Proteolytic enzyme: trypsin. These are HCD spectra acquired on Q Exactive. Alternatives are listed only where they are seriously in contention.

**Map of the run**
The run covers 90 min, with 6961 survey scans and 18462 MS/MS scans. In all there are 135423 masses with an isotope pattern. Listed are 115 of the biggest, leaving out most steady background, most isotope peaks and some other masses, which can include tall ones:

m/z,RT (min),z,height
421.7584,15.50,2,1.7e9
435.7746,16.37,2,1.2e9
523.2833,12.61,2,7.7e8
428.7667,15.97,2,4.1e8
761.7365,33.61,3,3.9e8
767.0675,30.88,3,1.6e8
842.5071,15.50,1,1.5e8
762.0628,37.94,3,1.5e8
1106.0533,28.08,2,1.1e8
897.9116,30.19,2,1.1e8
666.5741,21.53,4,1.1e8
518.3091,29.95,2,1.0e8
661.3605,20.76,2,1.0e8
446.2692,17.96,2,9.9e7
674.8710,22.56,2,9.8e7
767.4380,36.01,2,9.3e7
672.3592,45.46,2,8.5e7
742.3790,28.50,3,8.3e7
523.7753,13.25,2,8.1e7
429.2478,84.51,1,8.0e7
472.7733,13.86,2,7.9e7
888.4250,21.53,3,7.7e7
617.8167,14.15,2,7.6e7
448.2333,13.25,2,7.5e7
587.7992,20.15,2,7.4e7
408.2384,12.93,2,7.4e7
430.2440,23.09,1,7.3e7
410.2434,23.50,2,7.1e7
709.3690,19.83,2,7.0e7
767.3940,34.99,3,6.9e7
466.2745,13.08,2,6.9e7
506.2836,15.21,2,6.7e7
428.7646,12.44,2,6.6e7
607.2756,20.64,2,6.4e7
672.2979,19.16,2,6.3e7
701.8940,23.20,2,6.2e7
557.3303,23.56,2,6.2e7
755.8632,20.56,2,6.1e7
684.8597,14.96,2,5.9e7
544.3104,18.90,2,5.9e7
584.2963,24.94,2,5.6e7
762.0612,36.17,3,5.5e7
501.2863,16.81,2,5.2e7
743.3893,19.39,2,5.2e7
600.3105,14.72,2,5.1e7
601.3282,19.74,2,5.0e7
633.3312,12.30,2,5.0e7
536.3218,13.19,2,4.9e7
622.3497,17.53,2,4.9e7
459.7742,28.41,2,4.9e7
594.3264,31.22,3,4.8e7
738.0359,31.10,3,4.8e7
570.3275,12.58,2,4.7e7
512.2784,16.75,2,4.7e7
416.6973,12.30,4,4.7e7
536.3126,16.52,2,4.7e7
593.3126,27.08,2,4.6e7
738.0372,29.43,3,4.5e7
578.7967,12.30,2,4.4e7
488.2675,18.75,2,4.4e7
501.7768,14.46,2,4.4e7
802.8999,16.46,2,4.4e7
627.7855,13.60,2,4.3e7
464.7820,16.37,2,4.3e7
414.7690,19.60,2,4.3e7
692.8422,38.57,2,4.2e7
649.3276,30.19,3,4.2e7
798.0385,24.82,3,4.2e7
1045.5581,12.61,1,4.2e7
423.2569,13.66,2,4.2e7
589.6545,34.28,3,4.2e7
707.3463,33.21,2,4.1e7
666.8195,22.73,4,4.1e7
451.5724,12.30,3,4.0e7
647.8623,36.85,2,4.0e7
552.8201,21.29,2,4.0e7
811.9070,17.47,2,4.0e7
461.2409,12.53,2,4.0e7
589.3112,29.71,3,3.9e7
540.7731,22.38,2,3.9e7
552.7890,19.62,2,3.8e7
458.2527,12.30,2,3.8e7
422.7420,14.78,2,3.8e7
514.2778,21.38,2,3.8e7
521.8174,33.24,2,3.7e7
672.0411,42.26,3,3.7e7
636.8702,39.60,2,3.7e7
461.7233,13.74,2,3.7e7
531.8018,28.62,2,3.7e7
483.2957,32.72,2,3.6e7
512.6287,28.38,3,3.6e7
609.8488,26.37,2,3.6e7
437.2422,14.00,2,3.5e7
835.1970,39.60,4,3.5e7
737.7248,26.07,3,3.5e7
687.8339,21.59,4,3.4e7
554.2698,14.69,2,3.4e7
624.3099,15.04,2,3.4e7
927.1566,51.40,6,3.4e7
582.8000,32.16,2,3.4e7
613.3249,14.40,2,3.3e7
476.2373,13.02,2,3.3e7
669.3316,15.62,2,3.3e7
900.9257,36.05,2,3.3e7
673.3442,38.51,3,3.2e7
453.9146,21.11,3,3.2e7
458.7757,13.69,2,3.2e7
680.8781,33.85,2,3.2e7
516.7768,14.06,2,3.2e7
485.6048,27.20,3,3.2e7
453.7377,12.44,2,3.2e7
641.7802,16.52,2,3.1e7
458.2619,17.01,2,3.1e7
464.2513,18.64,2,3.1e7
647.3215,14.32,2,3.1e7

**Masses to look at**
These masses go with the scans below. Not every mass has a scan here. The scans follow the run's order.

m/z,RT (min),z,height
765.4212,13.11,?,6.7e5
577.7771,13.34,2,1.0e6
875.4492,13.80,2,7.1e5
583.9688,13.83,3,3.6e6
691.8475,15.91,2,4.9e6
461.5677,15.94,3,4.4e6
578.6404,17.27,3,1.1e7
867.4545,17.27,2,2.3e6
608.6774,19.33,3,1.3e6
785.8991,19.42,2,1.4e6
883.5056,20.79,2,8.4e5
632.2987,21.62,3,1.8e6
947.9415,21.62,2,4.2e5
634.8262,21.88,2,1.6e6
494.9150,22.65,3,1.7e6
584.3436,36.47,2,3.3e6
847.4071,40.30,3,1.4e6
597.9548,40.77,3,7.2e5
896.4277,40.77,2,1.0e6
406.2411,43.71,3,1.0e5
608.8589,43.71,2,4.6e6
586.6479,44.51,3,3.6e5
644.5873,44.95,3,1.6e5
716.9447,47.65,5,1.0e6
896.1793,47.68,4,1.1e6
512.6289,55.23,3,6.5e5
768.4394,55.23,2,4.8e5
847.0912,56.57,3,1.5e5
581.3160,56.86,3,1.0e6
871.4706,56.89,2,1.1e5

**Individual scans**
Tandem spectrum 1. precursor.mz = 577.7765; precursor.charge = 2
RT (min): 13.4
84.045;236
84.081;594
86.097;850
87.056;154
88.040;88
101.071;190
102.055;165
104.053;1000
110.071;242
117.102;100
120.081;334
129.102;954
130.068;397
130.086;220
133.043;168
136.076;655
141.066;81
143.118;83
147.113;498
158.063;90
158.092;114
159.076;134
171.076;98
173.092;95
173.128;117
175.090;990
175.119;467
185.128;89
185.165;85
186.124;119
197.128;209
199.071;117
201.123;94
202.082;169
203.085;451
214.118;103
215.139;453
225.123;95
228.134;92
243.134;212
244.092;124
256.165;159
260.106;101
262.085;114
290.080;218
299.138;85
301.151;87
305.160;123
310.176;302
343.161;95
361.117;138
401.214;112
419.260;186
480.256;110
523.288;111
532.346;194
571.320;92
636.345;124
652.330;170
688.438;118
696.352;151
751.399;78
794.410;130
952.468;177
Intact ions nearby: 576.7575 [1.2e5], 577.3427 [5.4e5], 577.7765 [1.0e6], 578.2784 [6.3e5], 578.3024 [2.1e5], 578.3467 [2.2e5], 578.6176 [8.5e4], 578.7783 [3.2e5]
Peak identities: 84.045 is E-H2O immonium | 84.081 is K-NH3 immonium | 87.056 is N immonium | 102.055 is E immonium | 104.053 is M immonium | 129.102 is y1-H2O | 130.086 is y1-NH3 | 136.076 is Y immonium | 147.113 is y1 | 175.090 is a2 | 203.085 is b2 | 301.151 is int SNV | 310.176 is y2 | 343.161 is int NVE | 523.288 is y4 | 652.330 is y5 | 751.399 is y6 | 952.468 is y8
Matches: {"MASNVENVYK": "likely"}

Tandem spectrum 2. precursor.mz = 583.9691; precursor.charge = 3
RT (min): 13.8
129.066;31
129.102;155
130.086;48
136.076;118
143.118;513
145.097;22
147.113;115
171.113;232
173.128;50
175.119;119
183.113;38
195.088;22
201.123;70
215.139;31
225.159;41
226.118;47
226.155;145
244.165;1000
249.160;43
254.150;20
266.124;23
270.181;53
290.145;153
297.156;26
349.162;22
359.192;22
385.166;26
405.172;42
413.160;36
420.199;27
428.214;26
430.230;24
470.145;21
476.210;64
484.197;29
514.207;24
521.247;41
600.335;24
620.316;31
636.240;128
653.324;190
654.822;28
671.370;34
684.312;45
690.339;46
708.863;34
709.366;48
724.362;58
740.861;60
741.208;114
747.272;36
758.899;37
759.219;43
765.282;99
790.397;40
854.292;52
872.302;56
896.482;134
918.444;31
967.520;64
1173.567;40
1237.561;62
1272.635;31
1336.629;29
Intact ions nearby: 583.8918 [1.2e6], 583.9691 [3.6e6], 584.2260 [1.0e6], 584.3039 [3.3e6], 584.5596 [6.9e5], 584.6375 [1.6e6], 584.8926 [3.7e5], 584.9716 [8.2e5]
Peak identities: 129.066 is int AG | 129.102 is y1-H2O | 130.086 is y1-NH3 | 143.118 is a2 | 147.113 is y1 | 171.113 is b2 | 173.128 is int VT-CO | 183.113 is int VT-H2O | 195.088 is int GH | 201.123 is int VT | 226.118 is int PQ | 226.155 is y2-H2O | 244.165 is y2 | 266.124 is int GHA | 270.181 is b3 | 297.156 is int APQ | 359.192 is y3 | 413.160 is int AM(+15.99)GH | 430.230 is y4 | 600.335 is y6 | 654.822 is y13++ | 671.370 is y7 | 690.339 is y14++ | 708.863 is y15-CH4SO++ | 709.366 is y15-CH4SO++ 13C | 740.861 is y15++ | 790.397 is y16++ | 896.482 is y9 | 967.520 is y10
Matches: {"GIVTAM(+15.99)GHAPQAGLADPK": "near certain"}

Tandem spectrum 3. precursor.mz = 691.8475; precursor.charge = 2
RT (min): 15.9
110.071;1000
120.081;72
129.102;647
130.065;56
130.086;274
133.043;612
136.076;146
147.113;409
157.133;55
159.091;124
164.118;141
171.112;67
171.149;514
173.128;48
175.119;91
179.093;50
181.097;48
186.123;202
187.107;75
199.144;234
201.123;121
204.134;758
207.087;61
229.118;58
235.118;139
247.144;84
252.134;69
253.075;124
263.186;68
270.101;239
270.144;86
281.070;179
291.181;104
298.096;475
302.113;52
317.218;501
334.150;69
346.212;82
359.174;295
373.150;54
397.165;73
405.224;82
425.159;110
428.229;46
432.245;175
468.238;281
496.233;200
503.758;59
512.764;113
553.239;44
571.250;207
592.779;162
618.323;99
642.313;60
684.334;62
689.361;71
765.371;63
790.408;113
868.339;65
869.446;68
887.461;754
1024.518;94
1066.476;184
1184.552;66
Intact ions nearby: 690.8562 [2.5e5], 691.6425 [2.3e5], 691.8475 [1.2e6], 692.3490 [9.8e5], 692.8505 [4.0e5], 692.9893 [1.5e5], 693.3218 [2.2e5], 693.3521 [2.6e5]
Peak identities: 110.071 is H immonium | 129.102 is y1-H2O | 130.086 is y1-NH3 | 133.043 is C(cam) immonium | 147.113 is y1 | 159.091 is W immonium | 171.112 is int LG | 171.149 is a2 | 186.123 is y2-H2O | 187.107 is y2-NH3 | 199.144 is b2 | 201.123 is int DL-CO | 204.134 is y2 | 229.118 is int DL | 235.118 is int HP | 252.134 is int PTA-H2O | 270.101 is int C(+57.02)H-CO | 270.144 is int PTA | 298.096 is int C(+57.02)H | 302.113 is int WD | 317.218 is y3 | 359.174 is b3 | 373.150 is int AWD | 397.165 is int VC(+57.02)H | 432.245 is y4 | 468.238 is a4 | 496.233 is b4 | 503.758 is y9-H2O++ | 512.764 is y9++ | 571.250 is int PTAWD | 592.779 is y10++ | 618.323 is y5 | 642.313 is y11++ | 684.334 is int PTAWDL | 689.361 is y6 | 765.371 is b7 | 790.408 is y7 | 869.446 is y8-H2O | 887.461 is y8 | 1024.518 is y9 | 1066.476 is b9 | 1184.552 is y10
Matches: {"VVC(+57.02)HPTAWDLGK": "near certain"}

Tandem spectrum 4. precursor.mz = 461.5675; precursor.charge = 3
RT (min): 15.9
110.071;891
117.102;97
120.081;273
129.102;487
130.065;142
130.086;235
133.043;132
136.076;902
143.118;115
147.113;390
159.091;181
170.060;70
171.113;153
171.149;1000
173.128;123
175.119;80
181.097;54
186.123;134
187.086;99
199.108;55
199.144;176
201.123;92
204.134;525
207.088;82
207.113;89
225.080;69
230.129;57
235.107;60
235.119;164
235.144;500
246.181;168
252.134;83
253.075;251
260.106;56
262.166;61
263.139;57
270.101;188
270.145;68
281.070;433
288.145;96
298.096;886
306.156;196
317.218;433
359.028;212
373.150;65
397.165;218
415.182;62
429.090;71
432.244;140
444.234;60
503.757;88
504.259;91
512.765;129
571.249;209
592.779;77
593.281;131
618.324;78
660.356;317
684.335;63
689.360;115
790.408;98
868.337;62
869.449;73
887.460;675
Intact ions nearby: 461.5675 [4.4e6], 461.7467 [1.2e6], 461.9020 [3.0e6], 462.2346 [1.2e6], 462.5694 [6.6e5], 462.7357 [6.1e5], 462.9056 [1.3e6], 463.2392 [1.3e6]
Same neutral mass as scan 3, at another charge and at about the same time. Recurring here: that scan's y3, y4, y5, y6, y7, y8, y9++ and y10++.
Peak identities: 110.071 is H immonium | 129.102 is y1-H2O | 130.086 is y1-NH3 | 133.043 is C(cam) immonium | 143.118 is int LG-CO | 147.113 is y1 | 159.091 is W immonium | 171.113 is int LG | 171.149 is a2 | 181.097 is int PT-H2O | 186.123 is y2-H2O | 199.108 is int PT | 199.144 is b2 | 204.134 is y2 | 235.119 is int HP | 252.134 is int PTA-H2O | 260.106 is int VC(+57.02) | 270.101 is int C(+57.02)H-CO | 270.145 is int PTA | 288.145 is b5-H2O++ | 298.096 is int C(+57.02)H | 317.218 is y3 | 373.150 is int AWD | 397.165 is int VC(+57.02)H | 432.244 is y4 | 444.234 is y8++ | 503.757 is y9-H2O++ | 504.259 is y9-H2O++ 13C | 512.765 is y9++ | 571.249 is int PTAWD | 592.779 is y10++ | 593.281 is b5 | 618.324 is y5 | 684.335 is int PTAWDL | 689.360 is y6 | 790.408 is y7 | 869.449 is y8-H2O | 887.460 is y8
Matches: {"VVC(+57.02)HPTAWDLGK": "near certain"}

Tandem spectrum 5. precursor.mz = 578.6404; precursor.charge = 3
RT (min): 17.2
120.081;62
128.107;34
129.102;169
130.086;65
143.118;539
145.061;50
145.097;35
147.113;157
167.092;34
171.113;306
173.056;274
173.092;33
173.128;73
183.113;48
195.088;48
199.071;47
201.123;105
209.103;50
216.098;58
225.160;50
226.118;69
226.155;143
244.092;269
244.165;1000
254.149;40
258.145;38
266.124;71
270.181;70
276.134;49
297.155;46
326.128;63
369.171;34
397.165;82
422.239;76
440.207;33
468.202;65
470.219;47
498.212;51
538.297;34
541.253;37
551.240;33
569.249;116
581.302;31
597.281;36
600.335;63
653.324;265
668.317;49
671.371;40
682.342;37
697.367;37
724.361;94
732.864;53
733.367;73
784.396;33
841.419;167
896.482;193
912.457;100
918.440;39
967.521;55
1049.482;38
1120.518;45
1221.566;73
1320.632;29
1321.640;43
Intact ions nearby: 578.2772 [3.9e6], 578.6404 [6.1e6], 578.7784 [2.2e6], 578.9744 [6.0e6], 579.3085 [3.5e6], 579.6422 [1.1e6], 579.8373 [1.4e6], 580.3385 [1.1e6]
Relative to scan 2, this peptide measures about 15.99 Da lighter. The peaks in common include that scan's b2, b3, y1, y2, y6, y7, y9 and y10. Shifted by that mass, divided by the ion's charge: scan 2's y14++ to 682.342, y15++ to 732.864.
Peak identities: 129.102 is y1-H2O | 130.086 is y1-NH3 | 143.118 is a2 | 145.097 is int TA-CO | 147.113 is y1 | 167.092 is int GH-CO | 171.113 is b2 | 173.092 is int TA | 173.128 is int VT-CO | 183.113 is int VT-H2O | 195.088 is int GH | 201.123 is int VT | 209.103 is int HA | 226.118 is int PQ | 226.155 is y2-H2O | 244.165 is y2 | 266.124 is int GHA | 270.181 is b3 | 297.155 is int APQ | 326.128 is int MGH | 397.165 is int AMGH | 538.297 is int PQAGLA | 581.302 is y12++ | 600.335 is y6 | 671.371 is y7 | 682.342 is y14++ | 732.864 is y15++ | 733.367 is y15++ 13C | 896.482 is y9 | 967.521 is y10
Matches: {"GIVTAMGHAPQAGLADPK": "near certain"}

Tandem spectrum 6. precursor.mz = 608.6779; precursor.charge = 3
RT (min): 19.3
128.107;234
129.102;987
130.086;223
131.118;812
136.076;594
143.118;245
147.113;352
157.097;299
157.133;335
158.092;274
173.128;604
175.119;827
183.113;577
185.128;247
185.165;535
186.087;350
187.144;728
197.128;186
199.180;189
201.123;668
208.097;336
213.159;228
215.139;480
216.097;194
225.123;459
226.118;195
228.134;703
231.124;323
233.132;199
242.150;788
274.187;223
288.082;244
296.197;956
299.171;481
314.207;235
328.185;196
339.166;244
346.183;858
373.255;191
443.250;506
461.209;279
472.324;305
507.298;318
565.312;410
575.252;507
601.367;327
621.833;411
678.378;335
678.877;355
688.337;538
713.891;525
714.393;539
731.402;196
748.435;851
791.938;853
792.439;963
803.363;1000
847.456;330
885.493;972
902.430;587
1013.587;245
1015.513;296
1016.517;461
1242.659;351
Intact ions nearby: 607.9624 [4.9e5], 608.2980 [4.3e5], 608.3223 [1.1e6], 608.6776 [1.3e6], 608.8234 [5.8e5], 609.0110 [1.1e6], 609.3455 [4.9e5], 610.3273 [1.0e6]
Peak identities: 158.092 is y1-NH3 | 175.119 is y1 | 225.123 is b2-NH3 | 228.134 is int GVA | 242.150 is b2 | 274.187 is y2 | 299.171 is b3 | 328.185 is int EVV | 373.255 is y3 | 443.250 is y7++ | 472.324 is y4 | 507.298 is y8++ | 601.367 is y5 | 621.833 is y10++ | 678.378 is y11++ | 678.877 is y11++ 13C | 713.891 is y12++ | 714.393 is y12++ 13C | 731.402 is y6-NH3 | 748.435 is y6 | 791.938 is y14++ | 792.439 is y14++ 13C | 847.456 is y15-NH3++ | 885.493 is y7 | 1013.587 is y8 | 1242.659 is y10
Matches: {"LQGVAINDKHFEVVVR": "near certain"}

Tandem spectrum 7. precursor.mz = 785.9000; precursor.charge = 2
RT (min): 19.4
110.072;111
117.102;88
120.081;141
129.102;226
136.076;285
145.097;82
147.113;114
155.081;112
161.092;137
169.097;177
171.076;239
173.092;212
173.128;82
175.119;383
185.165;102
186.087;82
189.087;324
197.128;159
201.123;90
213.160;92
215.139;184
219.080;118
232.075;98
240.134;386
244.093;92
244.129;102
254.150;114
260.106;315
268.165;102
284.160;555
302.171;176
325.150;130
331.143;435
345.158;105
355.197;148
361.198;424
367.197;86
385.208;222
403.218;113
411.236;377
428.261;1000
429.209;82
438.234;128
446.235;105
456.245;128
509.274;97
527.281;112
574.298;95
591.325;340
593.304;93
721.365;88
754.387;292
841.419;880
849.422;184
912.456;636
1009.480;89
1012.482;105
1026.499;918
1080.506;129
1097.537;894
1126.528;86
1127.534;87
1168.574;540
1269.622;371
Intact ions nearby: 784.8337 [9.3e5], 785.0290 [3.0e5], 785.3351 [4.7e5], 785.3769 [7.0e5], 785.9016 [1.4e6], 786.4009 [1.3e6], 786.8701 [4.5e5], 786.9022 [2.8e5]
Peak identities: 136.076 is Y immonium | 145.097 is int TA-CO | 155.081 is int PG | 161.092 is a2 | 171.076 is b2-H2O | 173.092 is int TA | 173.128 is int SL-CO | 175.119 is y1 | 186.087 is int AN | 189.087 is b2 | 197.128 is int LT-H2O | 201.123 is int SL | 215.139 is int LT | 244.129 is int TAA | 254.150 is int PGV | 284.160 is b3-H2O | 302.171 is b3 | 385.208 is b4-H2O | 403.218 is b4 | 411.236 is y4-NH3 | 428.261 is y4 | 456.245 is b5-H2O | 527.281 is b6-H2O | 574.298 is y5-NH3 | 591.325 is y5 | 754.387 is y6 | 841.419 is y7 | 912.456 is y8 | 1009.480 is y9-NH3 | 1026.499 is y9 | 1080.506 is y10-NH3 | 1097.537 is y10 | 1168.574 is y11 | 1269.622 is y12
Matches: {"TSLTAANASYYPGVR": "near certain"}

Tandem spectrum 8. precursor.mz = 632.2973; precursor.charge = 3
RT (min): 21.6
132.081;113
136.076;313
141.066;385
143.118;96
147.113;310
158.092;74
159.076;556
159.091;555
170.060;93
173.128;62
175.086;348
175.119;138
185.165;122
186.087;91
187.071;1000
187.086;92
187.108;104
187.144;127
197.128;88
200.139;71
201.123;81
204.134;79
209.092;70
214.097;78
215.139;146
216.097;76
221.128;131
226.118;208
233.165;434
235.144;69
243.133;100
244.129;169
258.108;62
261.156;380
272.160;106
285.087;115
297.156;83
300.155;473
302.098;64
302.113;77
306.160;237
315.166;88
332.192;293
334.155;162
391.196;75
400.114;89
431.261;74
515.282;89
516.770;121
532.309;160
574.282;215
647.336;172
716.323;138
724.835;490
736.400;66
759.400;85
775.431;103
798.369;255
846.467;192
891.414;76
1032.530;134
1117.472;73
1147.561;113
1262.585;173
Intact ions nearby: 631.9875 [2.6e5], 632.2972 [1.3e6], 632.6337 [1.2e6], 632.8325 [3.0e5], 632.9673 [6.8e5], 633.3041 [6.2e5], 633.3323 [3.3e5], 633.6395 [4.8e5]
Peak identities: 147.113 is y1 | 158.092 is int AN-CO | 159.076 is a2 | 159.091 is W immonium | 173.128 is int TV-CO | 186.087 is int AN | 187.071 is b2 | 200.139 is int AK | 201.123 is int TV | 215.139 is int EL-CO | 243.133 is int EL | 244.129 is y2-NH3 | 258.108 is int GEA | 261.156 is y2 | 272.160 is a3 | 300.155 is b3 | 302.098 is int DGE | 302.113 is int WD | 306.160 is int FW-CO | 315.166 is y3-NH3 | 332.192 is y3 | 334.155 is int FW | 431.261 is y4 | 515.282 is y5-NH3 | 516.770 is y10++ | 532.309 is y5 | 574.282 is y11++ | 647.336 is y6 | 716.323 is y13-NH3++ | 724.835 is y13++ | 775.431 is y7 | 798.369 is y14++ | 846.467 is y8 | 1032.530 is y10 | 1147.561 is y11 | 1262.585 is y12
Matches: {"GELFWDDGEAKDTVANK": "near certain"}

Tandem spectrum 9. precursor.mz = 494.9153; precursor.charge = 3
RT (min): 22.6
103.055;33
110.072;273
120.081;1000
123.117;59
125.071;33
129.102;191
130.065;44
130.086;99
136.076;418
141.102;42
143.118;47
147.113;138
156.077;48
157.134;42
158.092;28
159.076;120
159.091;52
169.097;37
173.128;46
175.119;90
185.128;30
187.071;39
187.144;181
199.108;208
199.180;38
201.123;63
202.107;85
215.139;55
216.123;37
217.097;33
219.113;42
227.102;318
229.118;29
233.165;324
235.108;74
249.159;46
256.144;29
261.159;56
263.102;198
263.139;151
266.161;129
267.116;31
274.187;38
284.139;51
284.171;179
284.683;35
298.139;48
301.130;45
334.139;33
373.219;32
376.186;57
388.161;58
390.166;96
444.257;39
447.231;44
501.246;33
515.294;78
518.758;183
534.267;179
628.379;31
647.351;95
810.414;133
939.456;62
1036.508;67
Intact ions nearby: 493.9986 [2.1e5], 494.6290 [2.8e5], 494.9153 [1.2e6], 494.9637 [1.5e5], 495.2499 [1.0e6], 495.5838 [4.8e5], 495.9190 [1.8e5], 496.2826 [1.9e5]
Peak identities: 110.072 is H immonium | 120.081 is F immonium | 129.102 is y1-H2O | 130.086 is y1-NH3 | 136.076 is Y immonium | 141.102 is int AP-CO | 147.113 is y1 | 159.076 is int DA-CO | 169.097 is int AP | 173.128 is int IS-CO | 187.071 is int DA | 199.108 is int PE-CO | 201.123 is int IS | 227.102 is int PE | 233.165 is a2 | 235.108 is int FD-CO | 261.159 is b2 | 263.102 is int FD | 266.161 is y2-H2O | 284.171 is y2 | 298.139 is int APE | 301.130 is int YH | 334.139 is int FDA | 376.186 is b3 | 388.161 is int SYH | 390.166 is int PEY | 501.246 is int ISYH | 518.758 is y8++ | 534.267 is y4 | 647.351 is y5 | 810.414 is y6 | 939.456 is y7
Matches: {"LFDAPEYISYHK": "near certain"}

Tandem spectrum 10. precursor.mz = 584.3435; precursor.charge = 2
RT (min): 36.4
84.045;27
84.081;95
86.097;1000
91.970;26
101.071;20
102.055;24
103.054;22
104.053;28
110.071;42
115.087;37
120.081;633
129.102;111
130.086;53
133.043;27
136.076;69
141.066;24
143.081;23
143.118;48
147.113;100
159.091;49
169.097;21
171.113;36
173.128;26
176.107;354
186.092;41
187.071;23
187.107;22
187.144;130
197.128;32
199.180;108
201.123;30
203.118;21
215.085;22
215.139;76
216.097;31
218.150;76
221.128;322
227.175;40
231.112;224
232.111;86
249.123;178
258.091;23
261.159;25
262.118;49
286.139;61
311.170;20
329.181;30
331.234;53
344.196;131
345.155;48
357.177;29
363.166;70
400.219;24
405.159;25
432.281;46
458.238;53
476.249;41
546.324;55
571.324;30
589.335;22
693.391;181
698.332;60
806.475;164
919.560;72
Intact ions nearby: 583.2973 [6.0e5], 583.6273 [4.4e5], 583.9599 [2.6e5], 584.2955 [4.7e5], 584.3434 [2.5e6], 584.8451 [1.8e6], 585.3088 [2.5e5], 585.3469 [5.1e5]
Peak identities: 84.081 is K-NH3 immonium | 86.097 is L/I immonium | 120.081 is F immonium | 129.102 is y1-H2O | 130.086 is y1-NH3 | 147.113 is y1 | 187.144 is int TI-CO | 197.128 is int TI-H2O | 199.180 is int II-CO | 201.123 is y2-NH3 | 215.139 is int TI | 216.097 is int NT | 218.150 is y2 | 221.128 is a2 | 227.175 is int II | 231.112 is b2-H2O | 249.123 is b2 | 261.159 is int IF | 262.118 is int FN | 311.170 is int NTL-H2O | 329.181 is int NTL | 331.234 is y3 | 344.196 is b3-H2O | 345.155 is int FNT-H2O | 363.166 is int FNT | 400.219 is int NTLA | 432.281 is y4 | 476.249 is int IFNT | 546.324 is y5 | 693.391 is y6 | 806.475 is y7 | 919.560 is y8
Matches: {"FTIIFNTLAK": "near certain"}

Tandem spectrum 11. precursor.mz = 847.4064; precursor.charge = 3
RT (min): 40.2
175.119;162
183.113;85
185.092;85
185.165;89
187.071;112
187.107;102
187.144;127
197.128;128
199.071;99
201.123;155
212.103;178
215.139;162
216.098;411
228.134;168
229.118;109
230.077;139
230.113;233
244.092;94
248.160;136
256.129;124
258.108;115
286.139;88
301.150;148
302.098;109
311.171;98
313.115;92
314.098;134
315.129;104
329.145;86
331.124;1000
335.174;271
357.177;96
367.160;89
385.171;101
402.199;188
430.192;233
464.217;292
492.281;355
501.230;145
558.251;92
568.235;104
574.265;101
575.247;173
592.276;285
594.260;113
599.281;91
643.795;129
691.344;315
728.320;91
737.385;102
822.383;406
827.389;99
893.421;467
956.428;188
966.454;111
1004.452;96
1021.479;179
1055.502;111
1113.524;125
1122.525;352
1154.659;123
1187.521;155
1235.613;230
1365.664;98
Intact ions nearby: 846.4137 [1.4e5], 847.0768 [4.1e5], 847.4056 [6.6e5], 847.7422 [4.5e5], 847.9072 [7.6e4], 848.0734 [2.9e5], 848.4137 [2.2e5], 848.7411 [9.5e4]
Peak identities: 199.071 is b2-NH3 | 216.098 is b2 | 228.134 is int VAG | 230.077 is int GDG | 244.092 is int AGD | 286.139 is int DVA | 313.115 is b3-H2O | 314.098 is b3-NH3 | 315.129 is int QEG | 329.145 is int NDV | 331.124 is b3 | 335.174 is y3 | 402.199 is a4 | 430.192 is b4 | 464.217 is y4 | 501.230 is b5 | 558.251 is b6 | 574.265 is y5-H2O | 575.247 is y5-NH3 | 592.276 is y5 | 1055.502 is y21++ | 1122.525 is y10 | 1187.521 is b13-H2O | 1235.613 is y11
Matches: {"TNDVAGDGTTTATVLAQAM(+15.99)IQEGMK selected as M+1": "very likely"}

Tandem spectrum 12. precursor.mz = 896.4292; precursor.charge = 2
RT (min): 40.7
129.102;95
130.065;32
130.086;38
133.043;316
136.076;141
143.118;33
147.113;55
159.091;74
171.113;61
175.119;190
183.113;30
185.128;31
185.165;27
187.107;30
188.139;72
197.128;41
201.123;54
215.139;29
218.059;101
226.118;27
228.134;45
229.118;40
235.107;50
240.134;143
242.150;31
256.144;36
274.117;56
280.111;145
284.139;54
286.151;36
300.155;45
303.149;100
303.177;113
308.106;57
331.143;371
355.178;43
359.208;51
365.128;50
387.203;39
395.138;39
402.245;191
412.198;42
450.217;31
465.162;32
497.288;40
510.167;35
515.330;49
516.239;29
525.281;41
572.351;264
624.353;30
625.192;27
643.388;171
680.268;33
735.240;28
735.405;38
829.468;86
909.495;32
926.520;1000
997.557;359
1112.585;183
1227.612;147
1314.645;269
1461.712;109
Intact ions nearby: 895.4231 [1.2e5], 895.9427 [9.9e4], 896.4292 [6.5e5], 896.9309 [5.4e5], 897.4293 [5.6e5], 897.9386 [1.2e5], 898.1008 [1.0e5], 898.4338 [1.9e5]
Peak identities: 133.043 is C(cam) immonium | 143.118 is a2 | 159.091 is W immonium | 171.113 is b2 | 175.119 is y1 | 218.059 is int GC(+57.02) | 228.134 is int VQ | 235.107 is int FS | 242.150 is int AGI | 256.144 is int PW-CO | 280.111 is int C(+57.02)F-CO | 284.139 is int PW | 286.151 is y2-NH3 | 303.149 is a3 | 303.177 is y2 | 308.106 is int C(+57.02)F | 331.143 is b3 | 355.178 is int APW | 365.128 is int GC(+57.02)F | 395.138 is int C(+57.02)FS | 402.245 is y3 | 412.198 is int PWAG | 465.162 is int FSDD | 510.167 is int C(+57.02)FSD | 515.330 is y4 | 525.281 is int PWAGI | 572.351 is y5 | 624.353 is int PWAGIV | 643.388 is y6 | 680.268 is b6 | 829.468 is y7 | 909.495 is y8-NH3 | 926.520 is y8 | 997.557 is y9 | 1112.585 is y10 | 1227.612 is y11 | 1314.645 is y12 | 1461.712 is y13
Matches: {"LGC(+57.02)FSDDAPWAGIVQR": "near certain"}

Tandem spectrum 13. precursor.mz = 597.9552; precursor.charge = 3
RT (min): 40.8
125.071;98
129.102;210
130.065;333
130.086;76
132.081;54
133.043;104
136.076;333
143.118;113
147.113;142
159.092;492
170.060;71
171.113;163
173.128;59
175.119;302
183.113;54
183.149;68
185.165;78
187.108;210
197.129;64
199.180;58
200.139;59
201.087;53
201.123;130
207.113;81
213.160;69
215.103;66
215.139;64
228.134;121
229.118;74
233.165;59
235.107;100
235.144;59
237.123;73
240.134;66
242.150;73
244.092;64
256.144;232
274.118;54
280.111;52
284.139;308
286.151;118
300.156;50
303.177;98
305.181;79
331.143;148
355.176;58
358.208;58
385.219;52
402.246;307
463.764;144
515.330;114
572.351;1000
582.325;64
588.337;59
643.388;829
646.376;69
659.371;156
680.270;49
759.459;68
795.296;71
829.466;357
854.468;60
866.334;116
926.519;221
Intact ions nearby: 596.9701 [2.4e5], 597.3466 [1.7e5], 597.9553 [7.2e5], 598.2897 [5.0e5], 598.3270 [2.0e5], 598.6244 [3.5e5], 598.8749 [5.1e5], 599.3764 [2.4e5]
The same neutral mass as scan 12, at another charge and at about the same time. Shared peaks include scan 12's y1, y2, y3, y4, y5, y6, y7 and y8.
Peak identities: 133.043 is C(cam) immonium | 143.118 is a2 | 159.092 is W immonium | 171.113 is b2 | 175.119 is y1 | 185.165 is int IV-CO | 200.139 is int VQ-CO | 207.113 is int FS-CO | 213.160 is int IV | 228.134 is int VQ | 235.107 is int FS | 242.150 is int AGI | 256.144 is int PW-CO | 284.139 is int PW | 286.151 is y2-NH3 | 303.177 is y2 | 331.143 is b3 | 355.176 is int APW | 385.219 is y3-NH3 | 402.246 is y3 | 463.764 is y8++ | 515.330 is y4 | 572.351 is y5 | 643.388 is y6 | 680.270 is b6 | 795.296 is b7 | 829.466 is y7 | 866.334 is b8 | 926.519 is y8
Matches: {"LGC(+57.02)FSDDAPWAGIVQR": "near certain"}

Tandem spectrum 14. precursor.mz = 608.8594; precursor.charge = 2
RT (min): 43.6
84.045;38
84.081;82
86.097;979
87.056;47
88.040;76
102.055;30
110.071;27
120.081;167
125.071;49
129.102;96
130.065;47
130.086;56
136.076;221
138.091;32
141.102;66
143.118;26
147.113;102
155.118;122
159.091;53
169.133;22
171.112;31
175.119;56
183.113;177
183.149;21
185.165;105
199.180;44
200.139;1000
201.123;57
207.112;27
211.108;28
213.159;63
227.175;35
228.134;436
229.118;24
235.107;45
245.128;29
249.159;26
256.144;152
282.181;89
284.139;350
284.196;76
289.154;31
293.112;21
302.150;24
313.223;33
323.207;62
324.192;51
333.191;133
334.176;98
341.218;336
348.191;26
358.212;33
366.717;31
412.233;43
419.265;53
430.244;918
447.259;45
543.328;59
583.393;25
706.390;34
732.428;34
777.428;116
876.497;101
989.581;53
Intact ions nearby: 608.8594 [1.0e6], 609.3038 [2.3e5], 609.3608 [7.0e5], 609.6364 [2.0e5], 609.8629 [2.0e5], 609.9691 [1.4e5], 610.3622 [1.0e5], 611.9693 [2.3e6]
Peak identities: 84.081 is K-NH3 immonium | 86.097 is L/I immonium | 87.056 is a1 | 129.102 is y1-H2O | 130.086 is y1-NH3 | 136.076 is Y immonium | 143.118 is int VA-CO | 147.113 is y1 | 159.091 is W immonium | 171.112 is int VA | 185.165 is int LV-CO | 199.180 is int LL-CO | 200.139 is a2 | 207.112 is int AY-CO | 211.108 is b2-NH3 | 213.159 is int LV | 227.175 is int LL | 228.134 is b2 | 235.107 is int AY | 256.144 is int PW-CO | 284.139 is int PW | 284.196 is int LVA | 313.223 is a3 | 323.207 is b3-H2O | 324.192 is b3-NH3 | 333.191 is y2 | 334.176 is int VAY | 341.218 is b3 | 348.191 is int AYI | 412.233 is y3-H2O | 430.244 is y3 | 447.259 is int LVAY | 543.328 is y4 | 706.390 is y5 | 777.428 is y6 | 876.497 is y7 | 989.581 is y8
Matches: {"NLLVAYIPWK": "near certain"}

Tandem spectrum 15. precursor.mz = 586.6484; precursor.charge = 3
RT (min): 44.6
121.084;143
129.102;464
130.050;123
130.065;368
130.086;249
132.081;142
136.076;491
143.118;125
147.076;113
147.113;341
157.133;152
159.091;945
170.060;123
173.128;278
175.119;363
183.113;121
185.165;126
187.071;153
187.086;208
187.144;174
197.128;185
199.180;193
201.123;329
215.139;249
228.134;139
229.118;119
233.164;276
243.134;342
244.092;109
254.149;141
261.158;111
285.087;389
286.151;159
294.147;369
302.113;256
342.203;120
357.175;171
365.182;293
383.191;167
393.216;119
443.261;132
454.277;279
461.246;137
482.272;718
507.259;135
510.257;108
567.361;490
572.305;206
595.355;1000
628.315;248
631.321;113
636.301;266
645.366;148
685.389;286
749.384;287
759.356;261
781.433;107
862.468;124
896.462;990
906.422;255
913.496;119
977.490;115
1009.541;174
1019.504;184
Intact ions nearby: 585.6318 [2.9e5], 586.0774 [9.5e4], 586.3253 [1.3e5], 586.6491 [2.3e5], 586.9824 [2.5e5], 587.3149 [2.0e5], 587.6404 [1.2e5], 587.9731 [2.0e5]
Peak identities: 129.102 is y1-H2O | 130.086 is y1-NH3 | 147.113 is y1 | 159.091 is W immonium | 286.151 is b2 | 294.147 is y2 | 342.203 is int DIL | 357.175 is int LEN | 393.216 is y3 | 443.261 is y4-CH4SO | 454.277 is a4 | 482.272 is b4 | 507.259 is y4 | 567.361 is a5 | 572.305 is y5-CH4SO | 595.355 is b5 | 636.301 is y5 | 685.389 is y6-CH4SO | 749.384 is y6 | 781.433 is b6 | 862.468 is y7 | 896.462 is b7 | 913.496 is y8-CH4SO | 977.490 is y8 | 1009.541 is b8
Matches: {"REPVIWDILENVM(+15.99)K": "near certain"}

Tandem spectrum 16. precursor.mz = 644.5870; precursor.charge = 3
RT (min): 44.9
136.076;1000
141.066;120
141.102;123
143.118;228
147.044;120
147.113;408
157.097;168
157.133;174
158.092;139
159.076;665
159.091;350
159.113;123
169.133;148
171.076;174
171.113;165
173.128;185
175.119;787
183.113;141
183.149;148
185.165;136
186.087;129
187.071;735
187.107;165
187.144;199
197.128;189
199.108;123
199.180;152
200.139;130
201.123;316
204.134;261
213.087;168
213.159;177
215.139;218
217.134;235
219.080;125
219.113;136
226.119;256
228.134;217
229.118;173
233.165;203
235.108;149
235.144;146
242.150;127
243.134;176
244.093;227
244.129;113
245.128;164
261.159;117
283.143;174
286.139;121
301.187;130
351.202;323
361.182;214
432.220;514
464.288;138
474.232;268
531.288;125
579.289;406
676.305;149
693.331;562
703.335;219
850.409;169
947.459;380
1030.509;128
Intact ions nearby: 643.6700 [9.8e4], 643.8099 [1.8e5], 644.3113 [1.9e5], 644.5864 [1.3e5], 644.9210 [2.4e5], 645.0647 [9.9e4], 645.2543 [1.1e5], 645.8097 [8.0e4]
Peak identities: nothing assigned
Matches: unassigned

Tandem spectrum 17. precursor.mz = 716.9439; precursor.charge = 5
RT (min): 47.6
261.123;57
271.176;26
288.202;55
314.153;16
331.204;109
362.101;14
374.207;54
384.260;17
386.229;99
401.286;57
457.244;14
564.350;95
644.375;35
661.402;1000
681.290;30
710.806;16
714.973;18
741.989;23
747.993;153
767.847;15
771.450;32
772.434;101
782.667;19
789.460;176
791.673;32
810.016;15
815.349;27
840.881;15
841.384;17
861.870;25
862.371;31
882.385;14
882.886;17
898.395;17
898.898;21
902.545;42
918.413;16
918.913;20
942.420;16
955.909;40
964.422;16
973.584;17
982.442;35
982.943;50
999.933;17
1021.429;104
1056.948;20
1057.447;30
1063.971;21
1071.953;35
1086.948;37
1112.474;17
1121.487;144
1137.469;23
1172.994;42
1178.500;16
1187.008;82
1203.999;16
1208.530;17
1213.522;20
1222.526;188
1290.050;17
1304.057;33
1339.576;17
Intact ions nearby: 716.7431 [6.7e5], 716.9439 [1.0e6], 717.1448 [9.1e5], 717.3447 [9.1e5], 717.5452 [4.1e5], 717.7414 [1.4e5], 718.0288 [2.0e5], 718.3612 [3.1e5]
Peak identities: 261.123 is int PY | 271.176 is y2-NH3 | 288.202 is y2 | 314.153 is b3-H2O | 331.204 is y5++ | 362.101 is int MDD | 374.207 is int PYL | 384.260 is y3-NH3 | 401.286 is y3 | 564.350 is y4 | 644.375 is y5-NH3 | 661.402 is y5 | 747.993 is b19+++ | 772.434 is y6-NH3 | 789.460 is y6 | 791.673 is b20+++ | 815.349 is b21+++ | 861.870 is b15++ | 862.371 is b15++ 13C | 902.545 is y7 | 918.413 is b16++ | 918.913 is b16++ 13C | 973.584 is y8 | 982.442 is b17++ | 982.943 is b17++ 13C | 1063.971 is b18++ | 1112.474 is b19-H2O++ | 1121.487 is b19++ | 1178.500 is b20-NH3++ | 1187.008 is b20++ | 1213.522 is b21-H2O++ | 1222.526 is b21++ | 1304.057 is b22++ | 1339.576 is b23++
Matches: {"VTMDDFLTAHHEMGHIQYDMAYAIQPYLLR selected as M+1": "very likely"}

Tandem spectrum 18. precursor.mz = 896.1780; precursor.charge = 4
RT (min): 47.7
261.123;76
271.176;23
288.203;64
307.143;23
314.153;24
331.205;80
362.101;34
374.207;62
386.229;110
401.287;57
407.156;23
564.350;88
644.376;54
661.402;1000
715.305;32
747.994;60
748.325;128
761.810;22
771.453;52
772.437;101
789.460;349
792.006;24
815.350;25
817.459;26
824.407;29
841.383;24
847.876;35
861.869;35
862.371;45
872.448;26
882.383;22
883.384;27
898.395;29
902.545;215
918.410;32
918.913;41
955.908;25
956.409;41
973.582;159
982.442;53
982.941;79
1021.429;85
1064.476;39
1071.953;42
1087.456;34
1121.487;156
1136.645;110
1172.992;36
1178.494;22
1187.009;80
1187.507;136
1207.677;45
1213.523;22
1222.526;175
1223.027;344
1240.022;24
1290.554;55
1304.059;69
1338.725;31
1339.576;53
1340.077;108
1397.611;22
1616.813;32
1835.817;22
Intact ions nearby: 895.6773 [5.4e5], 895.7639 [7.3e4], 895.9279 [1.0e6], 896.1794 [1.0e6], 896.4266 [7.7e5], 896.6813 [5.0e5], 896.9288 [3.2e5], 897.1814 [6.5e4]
Peak identities: 261.123 is int PY | 271.176 is y2-NH3 | 288.203 is y2 | 314.153 is b3-H2O | 331.205 is y5++ | 362.101 is int MDD | 374.207 is int PYL | 401.287 is y3 | 407.156 is int QYD | 564.350 is y4 | 644.376 is y5-NH3 | 661.402 is y5 | 747.994 is b19+++ | 748.325 is b19+++ 13C | 772.437 is y6-NH3 | 789.460 is y6 | 815.350 is b21+++ | 861.869 is b15++ | 862.371 is b15++ 13C | 902.545 is y7 | 918.410 is b16++ | 918.913 is b16++ 13C | 973.582 is y8 | 982.442 is b17++ | 982.941 is b17++ 13C | 1121.487 is b19++ | 1136.645 is y9 | 1178.494 is b20-NH3++ | 1187.009 is b20++ | 1187.507 is b20++ 13C | 1207.677 is y10 | 1213.523 is b21-H2O++ | 1222.526 is b21++ | 1223.027 is b21++ 13C | 1304.059 is b22++ | 1338.725 is y11 | 1339.576 is b23++ | 1340.077 is b23++ 13C | 1397.611 is b12 | 1616.813 is y13 | 1835.817 is b16
Matches: {"VTMDDFLTAHHEMGHIQYDMAYAIQPYLLR selected as M+2": "very likely"}

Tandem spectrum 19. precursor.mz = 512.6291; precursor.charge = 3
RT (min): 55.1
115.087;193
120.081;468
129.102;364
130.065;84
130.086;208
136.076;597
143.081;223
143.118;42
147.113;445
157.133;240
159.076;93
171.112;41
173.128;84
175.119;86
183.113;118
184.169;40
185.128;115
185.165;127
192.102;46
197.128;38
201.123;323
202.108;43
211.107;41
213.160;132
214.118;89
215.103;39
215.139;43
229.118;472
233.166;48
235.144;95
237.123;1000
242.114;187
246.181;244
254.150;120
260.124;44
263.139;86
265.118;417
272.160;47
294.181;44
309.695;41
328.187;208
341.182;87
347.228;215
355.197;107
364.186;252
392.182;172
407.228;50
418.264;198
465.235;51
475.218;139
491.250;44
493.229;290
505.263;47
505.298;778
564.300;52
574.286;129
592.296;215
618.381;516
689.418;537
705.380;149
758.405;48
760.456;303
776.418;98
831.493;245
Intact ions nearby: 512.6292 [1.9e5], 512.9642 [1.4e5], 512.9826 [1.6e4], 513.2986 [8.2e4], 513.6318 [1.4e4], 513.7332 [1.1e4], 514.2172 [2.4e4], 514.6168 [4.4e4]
Peak identities: 115.087 is int AA-CO | 129.102 is y1-H2O | 130.086 is y1-NH3 | 136.076 is Y immonium | 143.081 is int AA | 147.113 is y1 | 157.133 is int LA-CO | 159.076 is int SA | 185.128 is int LA | 185.165 is int VL-CO | 201.123 is y4-NH3++ | 211.107 is int VE-H2O | 213.160 is int VL | 214.118 is int AAA | 229.118 is int VE | 235.144 is int YV-CO | 237.123 is a2 | 242.114 is int SAT-H2O | 246.181 is y2 | 254.150 is int ALS-H2O | 260.124 is int SAT | 263.139 is int YV | 265.118 is b2 | 272.160 is int ALS | 309.695 is y6++ | 328.187 is int VEV | 347.228 is y3 | 364.186 is b3 | 392.182 is int YVE | 418.264 is y4 | 465.235 is a4 | 475.218 is b4-H2O | 491.250 is int YVEV | 493.229 is b4 | 505.298 is y5 | 564.300 is a5 | 574.286 is b5-H2O | 592.296 is b5 | 618.381 is y6 | 689.418 is y7 | 705.380 is b6 | 758.405 is b7-H2O | 760.456 is y8 | 776.418 is b7 | 831.493 is y9
Matches: {"TYVEVLAAALSATVK": "near certain"}

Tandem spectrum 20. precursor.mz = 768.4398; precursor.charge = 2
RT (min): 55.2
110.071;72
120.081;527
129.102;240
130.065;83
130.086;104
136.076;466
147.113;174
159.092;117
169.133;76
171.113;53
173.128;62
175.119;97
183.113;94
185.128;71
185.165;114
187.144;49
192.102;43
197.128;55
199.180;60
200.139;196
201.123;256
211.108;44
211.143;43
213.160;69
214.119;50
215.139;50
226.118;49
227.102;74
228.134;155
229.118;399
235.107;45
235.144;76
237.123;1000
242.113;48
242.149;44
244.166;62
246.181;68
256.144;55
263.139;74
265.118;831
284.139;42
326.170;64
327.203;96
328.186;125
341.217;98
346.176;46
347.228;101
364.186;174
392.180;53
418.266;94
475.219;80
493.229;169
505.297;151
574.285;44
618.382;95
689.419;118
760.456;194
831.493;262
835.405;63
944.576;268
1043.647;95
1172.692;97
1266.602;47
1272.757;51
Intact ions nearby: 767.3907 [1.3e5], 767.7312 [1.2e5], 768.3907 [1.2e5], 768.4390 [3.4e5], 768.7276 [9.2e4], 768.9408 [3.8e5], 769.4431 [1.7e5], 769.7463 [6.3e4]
The same neutral mass as scan 19, in a different charge state and at about the same time. Shared peaks include scan 19's y2, y3, y4, y5, y6, y7, y8 and y9.
Peak identities: 129.102 is y1-H2O | 130.086 is y1-NH3 | 136.076 is Y immonium | 147.113 is y1 | 173.128 is int LS-CO | 183.113 is int LS-H2O | 185.128 is int LA | 185.165 is int VL-CO | 201.123 is int LS | 211.108 is int VE-H2O | 213.160 is int VL | 214.119 is int AAA | 229.118 is int VE | 235.144 is int YV-CO | 237.123 is a2 | 246.181 is y2 | 263.139 is int YV | 265.118 is b2 | 327.203 is int LAAA | 328.186 is int VEV | 346.176 is b3-H2O | 347.228 is y3 | 364.186 is b3 | 392.180 is int YVE | 418.266 is y4 | 475.219 is b4-H2O | 493.229 is b4 | 505.297 is y5 | 574.285 is b5-H2O | 618.382 is y6 | 689.419 is y7 | 760.456 is y8 | 831.493 is y9 | 944.576 is y10 | 1043.647 is y11 | 1172.692 is y12
Matches: {"TYVEVLAAALSATVK": "near certain"}

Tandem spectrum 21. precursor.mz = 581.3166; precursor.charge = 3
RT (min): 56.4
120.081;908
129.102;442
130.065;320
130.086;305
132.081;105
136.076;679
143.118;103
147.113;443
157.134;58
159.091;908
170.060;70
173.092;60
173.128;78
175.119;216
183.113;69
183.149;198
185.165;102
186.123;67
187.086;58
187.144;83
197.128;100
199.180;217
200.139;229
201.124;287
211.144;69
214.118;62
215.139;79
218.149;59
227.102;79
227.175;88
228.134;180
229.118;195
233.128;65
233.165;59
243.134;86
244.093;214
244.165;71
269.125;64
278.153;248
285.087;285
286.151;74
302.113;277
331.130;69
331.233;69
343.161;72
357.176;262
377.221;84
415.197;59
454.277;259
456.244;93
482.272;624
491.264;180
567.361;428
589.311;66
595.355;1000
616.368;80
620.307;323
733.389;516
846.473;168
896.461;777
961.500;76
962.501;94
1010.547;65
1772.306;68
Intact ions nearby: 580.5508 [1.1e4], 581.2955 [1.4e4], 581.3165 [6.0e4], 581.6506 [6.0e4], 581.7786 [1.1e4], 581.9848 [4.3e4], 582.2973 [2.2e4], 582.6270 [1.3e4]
Compared with scan 15, this peptide measures about 16.00 Da lighter. Recurring here: scan 15's b2, b4, b5, b7 and y1. Moved by the same mass: scan 15's y2 to 278.153, y3 to 377.221, y4 to 491.264, y5 to 620.307, y6 to 733.389.
Peak identities: 129.102 is y1-H2O | 130.086 is y1-NH3 | 147.113 is y1 | 159.091 is W immonium | 186.123 is int NV-CO | 197.128 is int PV | 199.180 is int IL-CO | 201.124 is int DI-CO | 214.118 is int NV | 215.139 is int LE-CO | 227.102 is int EP | 227.175 is int IL | 229.118 is int DI | 233.128 is b4-NH3++ | 243.134 is int LE | 244.093 is int EN | 269.125 is b2-NH3 | 278.153 is y2 | 286.151 is b2 | 302.113 is int WD | 343.161 is int ENV | 357.176 is int LEN | 377.221 is y3 | 415.197 is int IWD | 454.277 is a4 | 456.244 is int LENV | 482.272 is b4 | 491.264 is y4 | 567.361 is a5 | 595.355 is b5 | 620.307 is y5 | 733.389 is y6 | 846.473 is y7 | 896.461 is b7 | 961.500 is y8
Matches: {"REPVIWDILENVMK": "near certain"}

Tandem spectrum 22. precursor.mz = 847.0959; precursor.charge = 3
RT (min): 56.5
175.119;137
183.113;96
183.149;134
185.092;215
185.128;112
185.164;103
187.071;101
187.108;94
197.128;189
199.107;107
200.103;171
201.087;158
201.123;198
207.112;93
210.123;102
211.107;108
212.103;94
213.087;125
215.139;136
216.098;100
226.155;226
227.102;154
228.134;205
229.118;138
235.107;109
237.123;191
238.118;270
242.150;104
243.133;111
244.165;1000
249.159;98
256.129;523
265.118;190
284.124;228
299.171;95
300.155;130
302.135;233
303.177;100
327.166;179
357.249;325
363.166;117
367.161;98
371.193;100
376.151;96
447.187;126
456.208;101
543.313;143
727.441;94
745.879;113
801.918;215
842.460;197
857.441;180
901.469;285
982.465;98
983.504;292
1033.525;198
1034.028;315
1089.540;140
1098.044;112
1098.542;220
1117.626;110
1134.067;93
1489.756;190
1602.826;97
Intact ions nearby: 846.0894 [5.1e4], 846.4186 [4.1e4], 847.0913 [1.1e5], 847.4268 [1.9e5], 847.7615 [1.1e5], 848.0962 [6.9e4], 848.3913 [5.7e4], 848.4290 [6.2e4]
Peak identities: 226.155 is y2-H2O | 244.165 is y2 | 256.129 is b3-H2O | 284.124 is int TAE-H2O | 300.155 is int DAL | 302.135 is int TAE | 327.166 is b4-H2O | 357.249 is y3 | 363.166 is int YAQ | 371.193 is int QIE | 456.208 is b5-H2O | 543.313 is y5 | 727.441 is y7 | 801.918 is y14++ | 842.460 is y8 | 857.441 is y15-NH3++ | 901.469 is y16++ | 1033.525 is y18++ | 1034.028 is y18++ 13C | 1089.540 is y19-NH3++ | 1098.044 is y19++ | 1098.542 is y19++ 13C | 1117.626 is y10 | 1489.756 is y13 | 1602.826 is y14
Matches: {"ATTAETYAQIEQDFKDALADLPK": "near certain"}

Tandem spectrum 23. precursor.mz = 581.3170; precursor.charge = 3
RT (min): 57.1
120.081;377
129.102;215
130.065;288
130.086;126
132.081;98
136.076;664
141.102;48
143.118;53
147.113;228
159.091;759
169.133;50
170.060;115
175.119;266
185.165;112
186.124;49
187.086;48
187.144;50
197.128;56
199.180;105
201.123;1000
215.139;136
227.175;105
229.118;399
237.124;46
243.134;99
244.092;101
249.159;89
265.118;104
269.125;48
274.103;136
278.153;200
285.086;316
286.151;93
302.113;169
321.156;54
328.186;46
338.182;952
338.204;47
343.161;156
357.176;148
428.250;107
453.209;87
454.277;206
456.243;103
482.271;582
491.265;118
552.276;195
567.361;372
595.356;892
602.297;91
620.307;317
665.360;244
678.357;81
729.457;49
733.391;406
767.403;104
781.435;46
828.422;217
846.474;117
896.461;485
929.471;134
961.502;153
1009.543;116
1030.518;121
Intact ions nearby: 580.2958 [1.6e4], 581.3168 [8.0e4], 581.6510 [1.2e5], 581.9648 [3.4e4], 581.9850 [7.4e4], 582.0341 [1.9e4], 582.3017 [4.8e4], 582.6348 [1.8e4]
The same precursor as scan 21. Shared peaks include scan 21's b7, y1, y2, y4, y5, y6, y7 and y8.
Peak identities: 129.102 is y1-H2O | 130.086 is y1-NH3 | 147.113 is y1 | 159.091 is W immonium | 269.125 is b2-NH3 | 278.153 is y2 | 286.151 is b2 | 343.161 is int ENV | 357.176 is int LEN | 454.277 is a4 | 456.243 is int LENV | 482.271 is b4 | 491.265 is y4 | 567.361 is a5 | 595.356 is b5 | 602.297 is y5-H2O | 620.307 is y5 | 733.391 is y6 | 781.435 is b6 | 846.474 is y7 | 896.461 is b7 | 961.502 is y8 | 1009.543 is b8
Matches: {"REPVIWDILENVMK": "near certain"}

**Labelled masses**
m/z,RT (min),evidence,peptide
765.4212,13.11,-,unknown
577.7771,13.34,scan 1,MASNVENVYK (uncertain)
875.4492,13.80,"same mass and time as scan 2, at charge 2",GIVTAM(+15.99)GHAPQAGLADPK
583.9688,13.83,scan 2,GIVTAM(+15.99)GHAPQAGLADPK
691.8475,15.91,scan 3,VVC(+57.02)HPTAWDLGK
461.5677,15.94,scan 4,VVC(+57.02)HPTAWDLGK
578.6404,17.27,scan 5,GIVTAMGHAPQAGLADPK
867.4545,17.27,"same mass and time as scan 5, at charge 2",GIVTAMGHAPQAGLADPK
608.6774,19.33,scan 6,LQGVAINDKHFEVVVR
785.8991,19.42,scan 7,TSLTAANASYYPGVR
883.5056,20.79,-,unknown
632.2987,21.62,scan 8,GELFWDDGEAKDTVANK
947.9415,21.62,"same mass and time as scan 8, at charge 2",GELFWDDGEAKDTVANK
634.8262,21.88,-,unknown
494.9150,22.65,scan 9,LFDAPEYISYHK
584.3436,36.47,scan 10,FTIIFNTLAK
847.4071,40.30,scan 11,TNDVAGDGTTTATVLAQAM(+15.99)IQEGMK selected as M+1
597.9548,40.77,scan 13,LGC(+57.02)FSDDAPWAGIVQR
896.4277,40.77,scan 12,LGC(+57.02)FSDDAPWAGIVQR
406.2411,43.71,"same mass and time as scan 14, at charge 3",NLLVAYIPWK
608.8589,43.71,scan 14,NLLVAYIPWK
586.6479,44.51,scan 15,REPVIWDILENVM(+15.99)K
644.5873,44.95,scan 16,unknown
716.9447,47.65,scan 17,VTMDDFLTAHHEMGHIQYDMAYAIQPYLLR selected as M+1
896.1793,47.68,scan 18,VTMDDFLTAHHEMGHIQYDMAYAIQPYLLR selected as M+2
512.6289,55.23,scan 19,TYVEVLAAALSATVK
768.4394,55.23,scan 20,TYVEVLAAALSATVK
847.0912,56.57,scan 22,ATTAETYAQIEQDFKDALADLPK
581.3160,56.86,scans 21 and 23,REPVIWDILENVMK
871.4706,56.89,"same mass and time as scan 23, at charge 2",REPVIWDILENVMK